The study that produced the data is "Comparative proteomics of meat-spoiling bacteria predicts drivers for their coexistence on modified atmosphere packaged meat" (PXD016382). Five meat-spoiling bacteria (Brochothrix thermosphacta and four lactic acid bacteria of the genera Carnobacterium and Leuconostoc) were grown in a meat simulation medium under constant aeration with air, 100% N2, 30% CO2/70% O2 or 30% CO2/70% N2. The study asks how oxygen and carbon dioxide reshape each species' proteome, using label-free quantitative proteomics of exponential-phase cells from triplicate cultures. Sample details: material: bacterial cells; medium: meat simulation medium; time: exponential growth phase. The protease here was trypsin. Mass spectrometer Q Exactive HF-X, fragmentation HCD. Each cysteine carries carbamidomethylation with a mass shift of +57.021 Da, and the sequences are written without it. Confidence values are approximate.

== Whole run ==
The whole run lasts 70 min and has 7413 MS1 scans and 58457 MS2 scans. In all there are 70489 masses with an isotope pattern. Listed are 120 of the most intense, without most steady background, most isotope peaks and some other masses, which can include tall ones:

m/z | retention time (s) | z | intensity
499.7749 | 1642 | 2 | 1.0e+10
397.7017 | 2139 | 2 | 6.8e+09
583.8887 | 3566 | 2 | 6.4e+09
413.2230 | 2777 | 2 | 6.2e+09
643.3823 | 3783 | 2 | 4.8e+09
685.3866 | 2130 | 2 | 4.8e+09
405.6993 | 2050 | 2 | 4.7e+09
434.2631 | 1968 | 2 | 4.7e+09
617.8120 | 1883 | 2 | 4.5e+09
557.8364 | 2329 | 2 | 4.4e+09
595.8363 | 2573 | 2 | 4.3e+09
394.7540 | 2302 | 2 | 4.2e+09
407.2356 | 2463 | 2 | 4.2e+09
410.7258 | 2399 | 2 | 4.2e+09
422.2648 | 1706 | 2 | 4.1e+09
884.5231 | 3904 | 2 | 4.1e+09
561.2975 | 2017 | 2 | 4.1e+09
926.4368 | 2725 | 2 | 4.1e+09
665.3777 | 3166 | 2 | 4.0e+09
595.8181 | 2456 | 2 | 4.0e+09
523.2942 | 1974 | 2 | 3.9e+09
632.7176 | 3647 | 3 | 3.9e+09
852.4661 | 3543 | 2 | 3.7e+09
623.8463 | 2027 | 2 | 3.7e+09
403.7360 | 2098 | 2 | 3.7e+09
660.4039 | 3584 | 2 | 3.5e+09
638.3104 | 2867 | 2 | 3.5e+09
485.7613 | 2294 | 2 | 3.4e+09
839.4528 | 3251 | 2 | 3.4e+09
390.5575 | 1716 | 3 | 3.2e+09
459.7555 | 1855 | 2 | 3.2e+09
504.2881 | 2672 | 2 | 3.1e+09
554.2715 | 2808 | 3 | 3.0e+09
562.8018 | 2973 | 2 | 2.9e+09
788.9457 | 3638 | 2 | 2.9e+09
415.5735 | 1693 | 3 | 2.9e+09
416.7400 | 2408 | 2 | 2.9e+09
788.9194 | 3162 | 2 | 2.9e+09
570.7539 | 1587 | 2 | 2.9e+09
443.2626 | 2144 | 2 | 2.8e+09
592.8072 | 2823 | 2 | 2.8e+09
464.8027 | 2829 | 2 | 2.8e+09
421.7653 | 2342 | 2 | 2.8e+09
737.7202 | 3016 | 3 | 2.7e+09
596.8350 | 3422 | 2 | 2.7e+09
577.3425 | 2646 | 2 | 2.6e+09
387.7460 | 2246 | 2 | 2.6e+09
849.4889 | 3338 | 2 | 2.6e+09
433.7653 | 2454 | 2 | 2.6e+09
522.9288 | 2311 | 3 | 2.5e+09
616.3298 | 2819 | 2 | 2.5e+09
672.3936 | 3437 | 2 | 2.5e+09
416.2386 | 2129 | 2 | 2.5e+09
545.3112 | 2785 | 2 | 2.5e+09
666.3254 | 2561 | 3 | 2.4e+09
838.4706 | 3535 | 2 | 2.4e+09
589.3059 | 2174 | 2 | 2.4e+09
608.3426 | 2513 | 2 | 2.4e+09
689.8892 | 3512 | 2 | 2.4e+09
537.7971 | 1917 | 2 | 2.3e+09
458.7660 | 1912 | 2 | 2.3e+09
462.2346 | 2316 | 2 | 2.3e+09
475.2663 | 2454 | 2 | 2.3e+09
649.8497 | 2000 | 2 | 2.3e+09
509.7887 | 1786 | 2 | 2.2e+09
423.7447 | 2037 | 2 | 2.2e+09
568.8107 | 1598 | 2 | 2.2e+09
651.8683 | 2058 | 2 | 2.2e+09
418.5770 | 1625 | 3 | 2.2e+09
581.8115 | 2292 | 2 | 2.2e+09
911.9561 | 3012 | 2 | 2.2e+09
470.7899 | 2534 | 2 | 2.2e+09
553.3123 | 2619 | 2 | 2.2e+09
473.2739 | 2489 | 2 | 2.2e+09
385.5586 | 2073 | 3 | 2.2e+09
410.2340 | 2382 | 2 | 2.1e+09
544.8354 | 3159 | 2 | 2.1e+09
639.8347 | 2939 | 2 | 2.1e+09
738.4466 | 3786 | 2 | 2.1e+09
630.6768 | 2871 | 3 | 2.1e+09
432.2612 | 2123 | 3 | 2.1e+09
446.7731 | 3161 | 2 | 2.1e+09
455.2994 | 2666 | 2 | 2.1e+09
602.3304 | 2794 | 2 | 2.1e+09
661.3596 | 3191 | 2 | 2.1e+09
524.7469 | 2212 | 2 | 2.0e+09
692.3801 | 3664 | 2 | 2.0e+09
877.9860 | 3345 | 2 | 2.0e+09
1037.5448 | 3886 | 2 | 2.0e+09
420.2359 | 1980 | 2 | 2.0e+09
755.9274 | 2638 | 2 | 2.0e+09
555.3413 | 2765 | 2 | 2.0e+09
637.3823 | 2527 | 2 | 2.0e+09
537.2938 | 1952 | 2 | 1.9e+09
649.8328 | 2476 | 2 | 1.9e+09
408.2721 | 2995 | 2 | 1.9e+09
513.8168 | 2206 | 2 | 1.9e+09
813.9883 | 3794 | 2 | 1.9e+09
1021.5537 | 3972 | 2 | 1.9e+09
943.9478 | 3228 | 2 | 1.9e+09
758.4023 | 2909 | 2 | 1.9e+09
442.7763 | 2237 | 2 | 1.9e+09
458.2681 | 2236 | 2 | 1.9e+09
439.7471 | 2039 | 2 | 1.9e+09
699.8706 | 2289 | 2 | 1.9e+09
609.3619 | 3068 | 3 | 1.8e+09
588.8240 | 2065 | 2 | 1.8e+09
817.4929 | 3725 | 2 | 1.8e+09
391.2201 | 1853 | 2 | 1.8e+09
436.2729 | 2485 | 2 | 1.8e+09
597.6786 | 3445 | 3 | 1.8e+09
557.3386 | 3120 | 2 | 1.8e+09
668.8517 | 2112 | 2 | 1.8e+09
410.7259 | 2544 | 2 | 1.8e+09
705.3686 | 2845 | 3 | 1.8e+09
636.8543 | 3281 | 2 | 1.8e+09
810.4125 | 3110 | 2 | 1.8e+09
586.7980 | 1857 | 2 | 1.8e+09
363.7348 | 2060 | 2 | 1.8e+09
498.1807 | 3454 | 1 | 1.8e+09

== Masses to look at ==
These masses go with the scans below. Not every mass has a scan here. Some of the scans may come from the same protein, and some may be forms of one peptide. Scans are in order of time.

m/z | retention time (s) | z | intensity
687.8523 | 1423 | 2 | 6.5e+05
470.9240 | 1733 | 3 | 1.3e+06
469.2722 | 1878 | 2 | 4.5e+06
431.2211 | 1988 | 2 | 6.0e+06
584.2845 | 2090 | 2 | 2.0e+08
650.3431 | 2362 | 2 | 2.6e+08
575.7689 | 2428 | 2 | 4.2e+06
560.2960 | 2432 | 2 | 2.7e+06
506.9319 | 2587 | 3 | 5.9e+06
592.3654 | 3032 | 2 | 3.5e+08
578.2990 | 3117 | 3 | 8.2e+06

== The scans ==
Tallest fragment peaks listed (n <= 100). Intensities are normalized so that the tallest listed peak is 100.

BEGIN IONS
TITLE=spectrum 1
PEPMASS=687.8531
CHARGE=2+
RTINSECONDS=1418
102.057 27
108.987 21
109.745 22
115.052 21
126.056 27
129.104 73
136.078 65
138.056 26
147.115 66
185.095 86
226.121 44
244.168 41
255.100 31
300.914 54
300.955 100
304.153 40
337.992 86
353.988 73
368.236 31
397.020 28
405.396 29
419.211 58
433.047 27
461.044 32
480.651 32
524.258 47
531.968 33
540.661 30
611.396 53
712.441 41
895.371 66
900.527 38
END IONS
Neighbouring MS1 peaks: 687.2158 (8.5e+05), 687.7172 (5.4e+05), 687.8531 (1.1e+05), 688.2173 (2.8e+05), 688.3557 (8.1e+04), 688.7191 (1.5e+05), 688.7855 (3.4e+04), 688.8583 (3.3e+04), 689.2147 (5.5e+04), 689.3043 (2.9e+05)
Fragment assignments: no ion series assigned
Candidate peptides: no confident match

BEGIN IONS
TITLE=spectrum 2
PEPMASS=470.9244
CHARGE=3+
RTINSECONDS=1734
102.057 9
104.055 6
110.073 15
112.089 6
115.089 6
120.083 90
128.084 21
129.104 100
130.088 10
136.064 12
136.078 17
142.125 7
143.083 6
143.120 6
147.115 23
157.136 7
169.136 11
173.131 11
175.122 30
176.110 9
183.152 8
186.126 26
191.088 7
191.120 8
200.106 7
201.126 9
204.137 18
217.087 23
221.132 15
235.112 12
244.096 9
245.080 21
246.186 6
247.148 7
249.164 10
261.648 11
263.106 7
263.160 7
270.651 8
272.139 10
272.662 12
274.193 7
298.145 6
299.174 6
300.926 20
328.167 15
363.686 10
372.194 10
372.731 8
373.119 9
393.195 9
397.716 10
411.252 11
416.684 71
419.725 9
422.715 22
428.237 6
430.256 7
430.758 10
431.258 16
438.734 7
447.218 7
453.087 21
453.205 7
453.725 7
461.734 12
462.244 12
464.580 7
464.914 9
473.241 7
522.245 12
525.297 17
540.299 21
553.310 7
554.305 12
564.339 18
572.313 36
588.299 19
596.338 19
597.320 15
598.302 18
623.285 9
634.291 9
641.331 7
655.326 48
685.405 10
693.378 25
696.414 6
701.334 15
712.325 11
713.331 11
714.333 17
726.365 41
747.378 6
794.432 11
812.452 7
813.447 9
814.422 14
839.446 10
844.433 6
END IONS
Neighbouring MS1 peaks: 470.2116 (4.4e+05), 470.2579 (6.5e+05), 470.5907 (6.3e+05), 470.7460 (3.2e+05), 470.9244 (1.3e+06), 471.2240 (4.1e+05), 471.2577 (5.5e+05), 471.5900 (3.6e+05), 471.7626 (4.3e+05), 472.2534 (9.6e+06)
Fragment assignments:
175.122  y1 +R
274.193  y2 +V
411.252  y3 +H
540.299  y4 +E
270.651  y4 2+
655.326  y5 +N[Deamidated]
328.167  y5 2+
726.365  y6 +A
363.686  y6 2+
839.446  y7 +L
428.237  y11 3+
372.194  b4
473.241  b5 +T
572.313  b6 +V
685.405  b7 +L
261.648  y4-H2O 2+
120.083  b3-H2O 2+
554.305  b6-H2O
102.057  imm E
110.073  imm H
112.089  imm R-NH3
Candidate peptides:
* AGKDTVLAN[Deamidated]EHVR [99%]
From: Peptide ABC transporter substrate-binding protein (oppA, A0A1D2KMJ9)

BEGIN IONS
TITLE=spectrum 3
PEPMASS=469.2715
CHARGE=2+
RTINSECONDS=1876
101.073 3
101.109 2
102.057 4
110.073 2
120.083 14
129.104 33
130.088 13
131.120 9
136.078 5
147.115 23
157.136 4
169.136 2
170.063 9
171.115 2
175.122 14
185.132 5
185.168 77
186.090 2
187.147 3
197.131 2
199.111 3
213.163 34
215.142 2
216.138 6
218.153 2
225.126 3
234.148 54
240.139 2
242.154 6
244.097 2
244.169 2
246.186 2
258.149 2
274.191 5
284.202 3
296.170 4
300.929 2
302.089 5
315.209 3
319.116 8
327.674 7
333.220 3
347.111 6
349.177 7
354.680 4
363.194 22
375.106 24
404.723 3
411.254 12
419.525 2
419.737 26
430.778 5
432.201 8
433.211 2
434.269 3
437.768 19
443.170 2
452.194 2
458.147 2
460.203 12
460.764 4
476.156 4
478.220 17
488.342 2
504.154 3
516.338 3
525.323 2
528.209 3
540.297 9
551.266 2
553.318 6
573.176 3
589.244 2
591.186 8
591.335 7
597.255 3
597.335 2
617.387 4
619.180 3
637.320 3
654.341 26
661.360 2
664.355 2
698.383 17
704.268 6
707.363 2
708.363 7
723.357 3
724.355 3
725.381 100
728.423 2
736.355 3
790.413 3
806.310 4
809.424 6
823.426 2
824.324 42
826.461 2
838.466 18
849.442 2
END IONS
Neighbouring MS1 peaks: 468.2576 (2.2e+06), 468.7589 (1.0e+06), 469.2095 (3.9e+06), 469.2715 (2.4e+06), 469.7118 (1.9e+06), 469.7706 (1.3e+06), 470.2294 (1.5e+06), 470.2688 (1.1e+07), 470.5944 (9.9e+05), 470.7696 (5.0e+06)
Relative to scan 2, the neutral mass is about 473.22 Da lighter. Recurring here: that scan's y1, y2, y3 and y4.
Fragment assignments:
175.122  y1 +R
274.191  y2 +V
411.254  y3 +H
540.297  y4 +E
654.341  y5 +N
327.674  y5 2+
725.381  y6 +A
363.194  y6 2+
838.466  y7 +L
419.737  y7 2+
213.163  b2 +VL
284.202  b3 +A
664.355  b6 +NEH
637.320  y5-NH3
707.363  y6-H2O
354.680  y6-NH3 2+
185.168  a2
157.136  internal LA-CO
185.132  internal LA
186.090  internal AN
244.097  internal NE
452.194  internal ANEH
102.057  imm E
110.073  imm H
Candidate peptides:
* VLANEHVR [99%]
From: Peptide ABC transporter substrate-binding protein (oppA, A0A1D2KMJ9)

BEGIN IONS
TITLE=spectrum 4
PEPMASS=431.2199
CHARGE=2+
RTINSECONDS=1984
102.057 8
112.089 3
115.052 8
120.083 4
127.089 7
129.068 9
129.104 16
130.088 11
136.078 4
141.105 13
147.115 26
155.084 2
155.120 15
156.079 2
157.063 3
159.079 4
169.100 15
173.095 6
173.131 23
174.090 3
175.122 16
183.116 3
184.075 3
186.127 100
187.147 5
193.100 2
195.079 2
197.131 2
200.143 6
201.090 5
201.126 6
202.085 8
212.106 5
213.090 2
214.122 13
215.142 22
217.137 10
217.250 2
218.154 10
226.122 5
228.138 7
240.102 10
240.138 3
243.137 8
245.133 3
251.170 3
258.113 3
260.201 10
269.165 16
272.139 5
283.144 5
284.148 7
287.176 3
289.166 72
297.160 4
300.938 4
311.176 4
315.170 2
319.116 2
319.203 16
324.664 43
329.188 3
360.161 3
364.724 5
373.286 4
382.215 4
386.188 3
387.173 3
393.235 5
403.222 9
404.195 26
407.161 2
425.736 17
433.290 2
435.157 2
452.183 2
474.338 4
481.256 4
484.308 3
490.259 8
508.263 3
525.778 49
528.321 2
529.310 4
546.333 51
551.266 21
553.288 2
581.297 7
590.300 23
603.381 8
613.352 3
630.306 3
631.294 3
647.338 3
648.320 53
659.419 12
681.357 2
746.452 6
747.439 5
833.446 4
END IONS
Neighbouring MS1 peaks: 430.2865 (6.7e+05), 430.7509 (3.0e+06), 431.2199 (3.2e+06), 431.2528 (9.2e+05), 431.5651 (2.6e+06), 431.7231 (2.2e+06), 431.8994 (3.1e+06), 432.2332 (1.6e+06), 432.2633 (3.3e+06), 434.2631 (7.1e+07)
Fragment assignments:
175.122  y1 +R
289.166  y2 +N
404.195  y3 +N[Deamidated]
551.266  y4 +F
648.320  y5 +P
324.664  y5 2+
214.122  b2 +NV
311.176  b3 +P
272.139  y2-NH3
631.294  y5-NH3
186.127  a2
360.161  internal PFN[Deamidated]
112.089  imm R-NH3
120.083  imm F
Candidate peptides:
* NVPFN[Deamidated]NR [99%]
From: Peptide ABC transporter substrate-binding protein (oppA, A0A1D2KMJ9)

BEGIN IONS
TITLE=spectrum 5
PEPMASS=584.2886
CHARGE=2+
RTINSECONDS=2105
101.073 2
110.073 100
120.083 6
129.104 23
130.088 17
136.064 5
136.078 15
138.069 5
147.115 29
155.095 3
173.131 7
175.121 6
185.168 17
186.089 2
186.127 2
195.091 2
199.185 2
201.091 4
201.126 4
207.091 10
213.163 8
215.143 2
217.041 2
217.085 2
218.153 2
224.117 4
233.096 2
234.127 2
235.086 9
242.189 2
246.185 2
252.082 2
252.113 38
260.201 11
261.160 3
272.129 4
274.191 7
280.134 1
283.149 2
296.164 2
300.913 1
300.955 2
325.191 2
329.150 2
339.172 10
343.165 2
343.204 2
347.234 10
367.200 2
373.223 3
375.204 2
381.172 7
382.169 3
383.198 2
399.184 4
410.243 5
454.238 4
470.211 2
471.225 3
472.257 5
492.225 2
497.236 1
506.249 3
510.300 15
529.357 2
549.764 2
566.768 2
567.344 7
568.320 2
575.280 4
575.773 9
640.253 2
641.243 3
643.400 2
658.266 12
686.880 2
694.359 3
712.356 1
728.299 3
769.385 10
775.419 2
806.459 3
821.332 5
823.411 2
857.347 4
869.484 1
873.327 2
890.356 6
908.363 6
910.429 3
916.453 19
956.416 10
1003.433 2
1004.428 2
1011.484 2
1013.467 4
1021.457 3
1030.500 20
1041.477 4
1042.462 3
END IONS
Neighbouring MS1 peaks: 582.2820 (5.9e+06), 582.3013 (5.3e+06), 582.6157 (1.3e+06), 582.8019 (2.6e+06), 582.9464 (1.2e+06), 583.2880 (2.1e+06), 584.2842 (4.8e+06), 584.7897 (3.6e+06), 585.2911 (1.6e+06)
Fragment assignments:
147.115  y1 +K
260.201  y2 +L
347.234  y3 +S
510.300  y4 +Y
712.356  y6 +SD
769.385  y7 +G
916.453  y8 +F
1030.500  y9 +N
252.113  b2 +HN
399.184  b3 +F
658.266  b6 +GSD
821.332  b7 +Y
908.363  b8 +S
1021.457  b9 +L
129.104  y1-H2O
130.088  y1-NH3
242.189  y2-H2O
1013.467  y9-NH3
235.086  b2-NH3
381.172  b3-H2O
640.253  b6-H2O
641.243  b6-NH3
890.356  b8-H2O
1003.433  b9-H2O
1004.428  b9-NH3
224.117  a2
575.280  precursor-H2O 2+
575.773  precursor-NH3 2+
173.131  internal SL-CO
201.126  internal SL
110.073  imm H
120.083  imm F
136.078  imm Y
Candidate peptides:
* HNFGSDYSLK [90%]
From: Peptide ABC transporter substrate-binding protein (oppA, A0A1D2KMJ9)
Probably co-isolated: VIVEEECYK, 2+, precursor 584.79. Ions: b2 213.163, y3 470.211, y5 728.299, y6 857.347, y7 956.416

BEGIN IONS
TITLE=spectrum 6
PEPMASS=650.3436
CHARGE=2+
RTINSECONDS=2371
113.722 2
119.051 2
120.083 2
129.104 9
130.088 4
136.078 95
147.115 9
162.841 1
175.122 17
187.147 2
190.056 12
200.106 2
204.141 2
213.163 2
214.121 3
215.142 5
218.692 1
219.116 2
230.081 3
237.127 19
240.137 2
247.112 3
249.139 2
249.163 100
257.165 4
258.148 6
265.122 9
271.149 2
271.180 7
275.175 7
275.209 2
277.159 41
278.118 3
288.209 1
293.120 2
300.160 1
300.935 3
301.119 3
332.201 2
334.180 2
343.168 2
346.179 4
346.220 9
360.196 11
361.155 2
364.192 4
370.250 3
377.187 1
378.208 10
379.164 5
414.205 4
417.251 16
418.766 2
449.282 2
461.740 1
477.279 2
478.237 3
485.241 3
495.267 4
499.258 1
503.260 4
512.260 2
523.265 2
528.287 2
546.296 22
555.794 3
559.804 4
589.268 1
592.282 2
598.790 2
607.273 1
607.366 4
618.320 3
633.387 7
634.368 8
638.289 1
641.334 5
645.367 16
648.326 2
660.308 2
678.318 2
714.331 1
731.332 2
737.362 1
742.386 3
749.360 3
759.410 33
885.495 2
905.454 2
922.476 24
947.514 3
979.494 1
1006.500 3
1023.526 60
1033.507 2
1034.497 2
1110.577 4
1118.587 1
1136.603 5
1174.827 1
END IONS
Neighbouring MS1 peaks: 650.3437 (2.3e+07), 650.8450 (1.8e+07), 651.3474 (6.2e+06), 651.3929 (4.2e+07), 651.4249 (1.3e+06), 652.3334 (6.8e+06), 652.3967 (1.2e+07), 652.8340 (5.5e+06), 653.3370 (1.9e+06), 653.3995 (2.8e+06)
Fragment assignments:
147.115  y1 +K
275.175  y2 +Q
417.251  y4 +AA
546.296  y5 +E
645.367  y6 +V
759.410  y7 +N
922.476  y8 +Y
461.740  y8 2+
1023.526  y9 +T
1136.603  y10 +L
277.159  b2 +YL
378.208  b3 +T
129.104  y1-H2O
130.088  y1-NH3
257.165  y2-H2O
258.148  y2-NH3
528.287  y5-H2O
742.386  y7-NH3
905.454  y8-NH3
1006.500  y9-NH3
503.260  y9-H2O 2+
559.804  y10-H2O 2+
360.196  b3-H2O
523.265  b4-H2O
638.289  b5-NH3
737.362  b6-NH3
249.163  a2
641.334  precursor-H2O 2+
187.147  internal LT-CO
200.106  internal AQ
214.121  internal NV
215.142  internal LT
237.127  internal TY-CO
247.112  internal TY-H2O
265.122  internal TY
278.118  internal YN
300.160  internal VEA
343.168  internal NVE
361.155  internal TYN-H2O
377.187  internal YNV
379.164  internal TYN
478.237  internal TYNV
136.078  imm Y
Candidate peptides:
* YLTYNVEAAQK [99%]
From: Peptide ABC transporter substrate-binding protein (oppA, A0A1D2KMJ9)
Probably co-isolated: DNAIYHEPLVK, 2+, precursor 649.85. Ions: b2 230.081, b3 301.119, b4 414.205, b6 714.331, y7 885.495

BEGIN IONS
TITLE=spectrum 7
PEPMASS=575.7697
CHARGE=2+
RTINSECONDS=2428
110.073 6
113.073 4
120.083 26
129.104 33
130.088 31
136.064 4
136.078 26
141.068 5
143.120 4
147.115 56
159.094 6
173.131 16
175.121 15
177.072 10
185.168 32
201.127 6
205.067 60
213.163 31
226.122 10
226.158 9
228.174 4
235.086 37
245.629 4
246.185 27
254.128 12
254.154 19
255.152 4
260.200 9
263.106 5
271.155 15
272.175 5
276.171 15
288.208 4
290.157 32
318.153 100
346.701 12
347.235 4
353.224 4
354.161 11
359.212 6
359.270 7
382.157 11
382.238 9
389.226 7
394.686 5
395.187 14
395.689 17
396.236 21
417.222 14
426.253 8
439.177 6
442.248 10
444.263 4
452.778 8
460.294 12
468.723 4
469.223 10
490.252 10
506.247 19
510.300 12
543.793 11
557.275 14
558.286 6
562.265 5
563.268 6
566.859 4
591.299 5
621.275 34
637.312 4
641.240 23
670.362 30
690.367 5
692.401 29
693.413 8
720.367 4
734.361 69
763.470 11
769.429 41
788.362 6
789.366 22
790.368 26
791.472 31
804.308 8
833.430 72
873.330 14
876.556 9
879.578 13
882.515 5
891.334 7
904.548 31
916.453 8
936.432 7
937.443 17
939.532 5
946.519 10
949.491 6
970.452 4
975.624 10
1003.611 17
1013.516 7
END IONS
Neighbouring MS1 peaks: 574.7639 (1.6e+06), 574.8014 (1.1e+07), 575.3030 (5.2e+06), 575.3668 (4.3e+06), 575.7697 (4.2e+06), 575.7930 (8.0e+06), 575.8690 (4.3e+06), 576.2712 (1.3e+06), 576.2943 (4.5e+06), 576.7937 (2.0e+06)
Against scan 5, this peptide measures about 17.04 Da lighter. Recurring here: scan 5's y1, y2, y3, y4 and y8. Shifted by that mass: that scan's b6 to 641.240, b7 to 804.308, b8 to 891.334.
Fragment assignments:
147.115  y1 +K
260.200  y2 +L
347.235  y3 +S
510.300  y4 +Y
916.453  y8
235.086  b2 +HN[Ammonia-loss]
382.157  b3 +F
439.177  b4 +G
641.240  b6 +SD
804.308  b7 +Y
891.334  b8 +S
129.104  y1-H2O
130.088  y1-NH3
873.330  b8-H2O
354.161  a3
110.073  imm H
120.083  imm F
136.078  imm Y
Candidate peptides:
* HN[Ammonia-loss]FGSDYSLK [75%]
From: Peptide ABC transporter substrate-binding protein (oppA, A0A1D2KMJ9), if the peptide is right

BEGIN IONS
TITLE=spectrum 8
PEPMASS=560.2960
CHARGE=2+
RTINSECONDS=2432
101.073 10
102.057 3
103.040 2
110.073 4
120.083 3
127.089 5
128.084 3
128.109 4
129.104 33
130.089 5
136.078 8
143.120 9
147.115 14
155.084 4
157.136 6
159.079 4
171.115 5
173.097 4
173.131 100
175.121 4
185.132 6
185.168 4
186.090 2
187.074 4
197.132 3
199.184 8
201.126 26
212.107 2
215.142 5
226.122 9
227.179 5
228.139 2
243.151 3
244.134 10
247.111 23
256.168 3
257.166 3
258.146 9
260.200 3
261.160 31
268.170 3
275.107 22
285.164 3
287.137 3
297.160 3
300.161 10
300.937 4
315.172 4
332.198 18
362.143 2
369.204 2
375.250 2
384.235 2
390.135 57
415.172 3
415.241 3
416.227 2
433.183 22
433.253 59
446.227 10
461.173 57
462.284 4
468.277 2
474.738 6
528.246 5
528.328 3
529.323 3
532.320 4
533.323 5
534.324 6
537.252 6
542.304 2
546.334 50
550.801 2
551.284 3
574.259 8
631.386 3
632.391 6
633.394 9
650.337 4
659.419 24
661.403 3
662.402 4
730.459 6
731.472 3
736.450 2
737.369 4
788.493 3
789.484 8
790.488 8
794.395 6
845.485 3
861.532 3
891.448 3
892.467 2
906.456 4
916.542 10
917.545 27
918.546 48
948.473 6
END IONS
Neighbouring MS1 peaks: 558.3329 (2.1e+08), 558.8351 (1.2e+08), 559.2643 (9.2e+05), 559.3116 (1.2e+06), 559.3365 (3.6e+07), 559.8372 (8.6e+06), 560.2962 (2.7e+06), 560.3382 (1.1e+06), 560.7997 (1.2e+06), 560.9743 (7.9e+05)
Fragment assignments:
147.115  y1 +K
261.160  y2 +N
332.198  y3 +A
546.334  y5 +IT
659.419  y6 +L
730.459  y7 +A
845.485  y8 +D
275.107  b2 +[Glu->pyro-Glu]-EY
390.135  b3 +D
461.173  b4 +A
574.259  b5 +L
129.104  y1-H2O
130.089  y1-NH3
243.151  y2-H2O
244.134  y2-NH3
315.172  y3-NH3
415.241  y4-H2O
528.328  y5-H2O
247.111  a2
362.143  a3
287.137  internal TAN
300.161  internal DAL
102.057  imm E
136.078  imm Y
Candidate peptides:
* [Glu->pyro-Glu]-EYDALITANK [75%]
From: Peptide ABC transporter substrate-binding protein (oppA, A0A1D2KMJ9), if the peptide is right

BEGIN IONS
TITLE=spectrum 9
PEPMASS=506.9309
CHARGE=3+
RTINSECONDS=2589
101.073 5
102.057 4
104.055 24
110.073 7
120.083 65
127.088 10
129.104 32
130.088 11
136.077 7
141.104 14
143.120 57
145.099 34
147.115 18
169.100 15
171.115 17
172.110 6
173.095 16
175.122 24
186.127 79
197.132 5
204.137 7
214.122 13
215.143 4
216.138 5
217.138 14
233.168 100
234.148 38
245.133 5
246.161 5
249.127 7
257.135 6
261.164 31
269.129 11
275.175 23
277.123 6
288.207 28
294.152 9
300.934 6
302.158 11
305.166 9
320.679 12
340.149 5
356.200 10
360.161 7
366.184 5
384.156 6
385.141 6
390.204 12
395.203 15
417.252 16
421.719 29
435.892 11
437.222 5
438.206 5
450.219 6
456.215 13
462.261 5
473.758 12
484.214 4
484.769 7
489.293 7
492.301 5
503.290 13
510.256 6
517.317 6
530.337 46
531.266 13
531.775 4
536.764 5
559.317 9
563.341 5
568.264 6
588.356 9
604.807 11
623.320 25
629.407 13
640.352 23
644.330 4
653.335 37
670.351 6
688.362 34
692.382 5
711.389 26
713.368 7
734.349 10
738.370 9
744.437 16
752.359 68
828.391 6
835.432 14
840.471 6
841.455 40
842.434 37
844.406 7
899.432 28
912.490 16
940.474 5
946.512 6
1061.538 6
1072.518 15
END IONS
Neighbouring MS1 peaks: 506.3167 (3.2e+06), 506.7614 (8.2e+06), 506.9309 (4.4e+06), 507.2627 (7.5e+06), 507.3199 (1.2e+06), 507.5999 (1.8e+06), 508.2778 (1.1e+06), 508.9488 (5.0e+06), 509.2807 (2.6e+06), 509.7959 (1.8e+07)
Relative to scan 4, this peptide measures about 657.35 Da heavier. The peaks in common include scan 4's b2. Shifted by that mass, divided by the ion's charge: that scan's y2 to 946.512 (y8 here), y3 to 1061.538 (y9 here), y5 2+ to 653.335 (y11 2+ here).
Fragment assignments:
147.115  y1 +K
234.148  y2 +S
462.261  y4 +LD
946.512  y8
473.758  y8 2+
1061.538  y9 +N[Deamidated]
604.807  y10 2+ +F
653.335  y11 2+ +P
435.892  y11 3+
214.122  b2 +NV
129.104  y1-H2O
130.088  y1-NH3
216.138  y2-H2O
644.330  y11-H2O 2+
294.152  b3-NH3
186.127  a2
360.161  internal PFN[Deamidated]
120.083  imm F
Candidate peptides:
* NVPFN[Deamidated]NRVDLDSK [95%]
From: Peptide ABC transporter substrate-binding protein (oppA, A0A1D2KMJ9)

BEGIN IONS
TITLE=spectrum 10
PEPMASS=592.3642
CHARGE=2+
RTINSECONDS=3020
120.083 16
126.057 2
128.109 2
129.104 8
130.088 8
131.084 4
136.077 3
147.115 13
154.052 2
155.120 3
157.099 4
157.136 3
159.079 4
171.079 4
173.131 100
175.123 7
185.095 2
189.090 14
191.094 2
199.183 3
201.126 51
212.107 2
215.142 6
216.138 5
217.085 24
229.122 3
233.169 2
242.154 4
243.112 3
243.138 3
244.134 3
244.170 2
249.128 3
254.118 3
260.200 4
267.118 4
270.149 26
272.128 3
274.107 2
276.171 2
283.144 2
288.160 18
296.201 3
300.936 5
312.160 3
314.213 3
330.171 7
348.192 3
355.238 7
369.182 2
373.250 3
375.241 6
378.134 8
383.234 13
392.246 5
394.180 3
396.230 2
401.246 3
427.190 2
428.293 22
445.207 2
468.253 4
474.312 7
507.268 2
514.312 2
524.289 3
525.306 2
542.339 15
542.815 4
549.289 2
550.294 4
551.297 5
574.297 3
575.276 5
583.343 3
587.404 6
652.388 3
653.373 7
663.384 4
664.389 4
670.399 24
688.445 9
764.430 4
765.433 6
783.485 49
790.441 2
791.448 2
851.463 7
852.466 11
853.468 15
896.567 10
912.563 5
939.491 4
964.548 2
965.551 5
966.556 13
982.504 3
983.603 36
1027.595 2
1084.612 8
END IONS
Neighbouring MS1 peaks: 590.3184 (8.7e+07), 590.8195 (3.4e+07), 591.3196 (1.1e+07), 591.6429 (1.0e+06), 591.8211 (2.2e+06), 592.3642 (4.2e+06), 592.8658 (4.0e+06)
Fragment assignments:
147.115  y1 +K
260.200  y2 +I
428.293  y4 +PA
542.339  y5 +N
670.399  y6 +Q
783.485  y7 +L
392.246  y7 2+
896.567  y8 +I
983.603  y9 +S
201.126  b2 +SL
288.160  b3 +S
401.246  b4 +I
129.104  y1-H2O
130.088  y1-NH3
314.213  y3-NH3
525.306  y5-NH3
653.373  y6-NH3
270.149  b3-H2O
383.234  b4-H2O
173.131  a2
373.250  a4
212.107  internal NP
242.154  internal LQ
243.112  internal QN
283.144  internal NPA
355.238  internal ILQ
396.230  internal NPAI
Candidate peptides:
* SLSILQNPAIK [99%]
From: Peptide ABC transporter substrate-binding protein (oppA, A0A1D2KMJ9)

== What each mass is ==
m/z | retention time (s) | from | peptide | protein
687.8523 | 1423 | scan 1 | unlabelled | -
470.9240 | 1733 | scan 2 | AGKDTVLAN[Deamidated]EHVR | oppA
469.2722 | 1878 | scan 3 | VLANEHVR | oppA
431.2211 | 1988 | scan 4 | NVPFN[Deamidated]NR | oppA
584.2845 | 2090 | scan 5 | HNFGSDYSLK | oppA
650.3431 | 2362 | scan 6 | YLTYNVEAAQK | oppA
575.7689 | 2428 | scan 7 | HN[Ammonia-loss]FGSDYSLK (uncertain) | oppA, if the peptide is right
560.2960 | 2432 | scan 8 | [Glu->pyro-Glu]-EYDALITANK (uncertain) | oppA, if the peptide is right
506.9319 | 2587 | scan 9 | NVPFN[Deamidated]NRVDLDSK | oppA
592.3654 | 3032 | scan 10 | SLSILQNPAIK | oppA
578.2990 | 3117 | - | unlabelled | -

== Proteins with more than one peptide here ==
- Scans 2, 3, 4, 5, 6, 9 and 10: 7 peptides of Peptide ABC transporter substrate-binding protein (oppA, A0A1D2KMJ9). These scans cover residues 307-319, 371-381, 430-442, 525-535 and 540-549 of its 554 residues. Scans 7 and 8 may belong here too.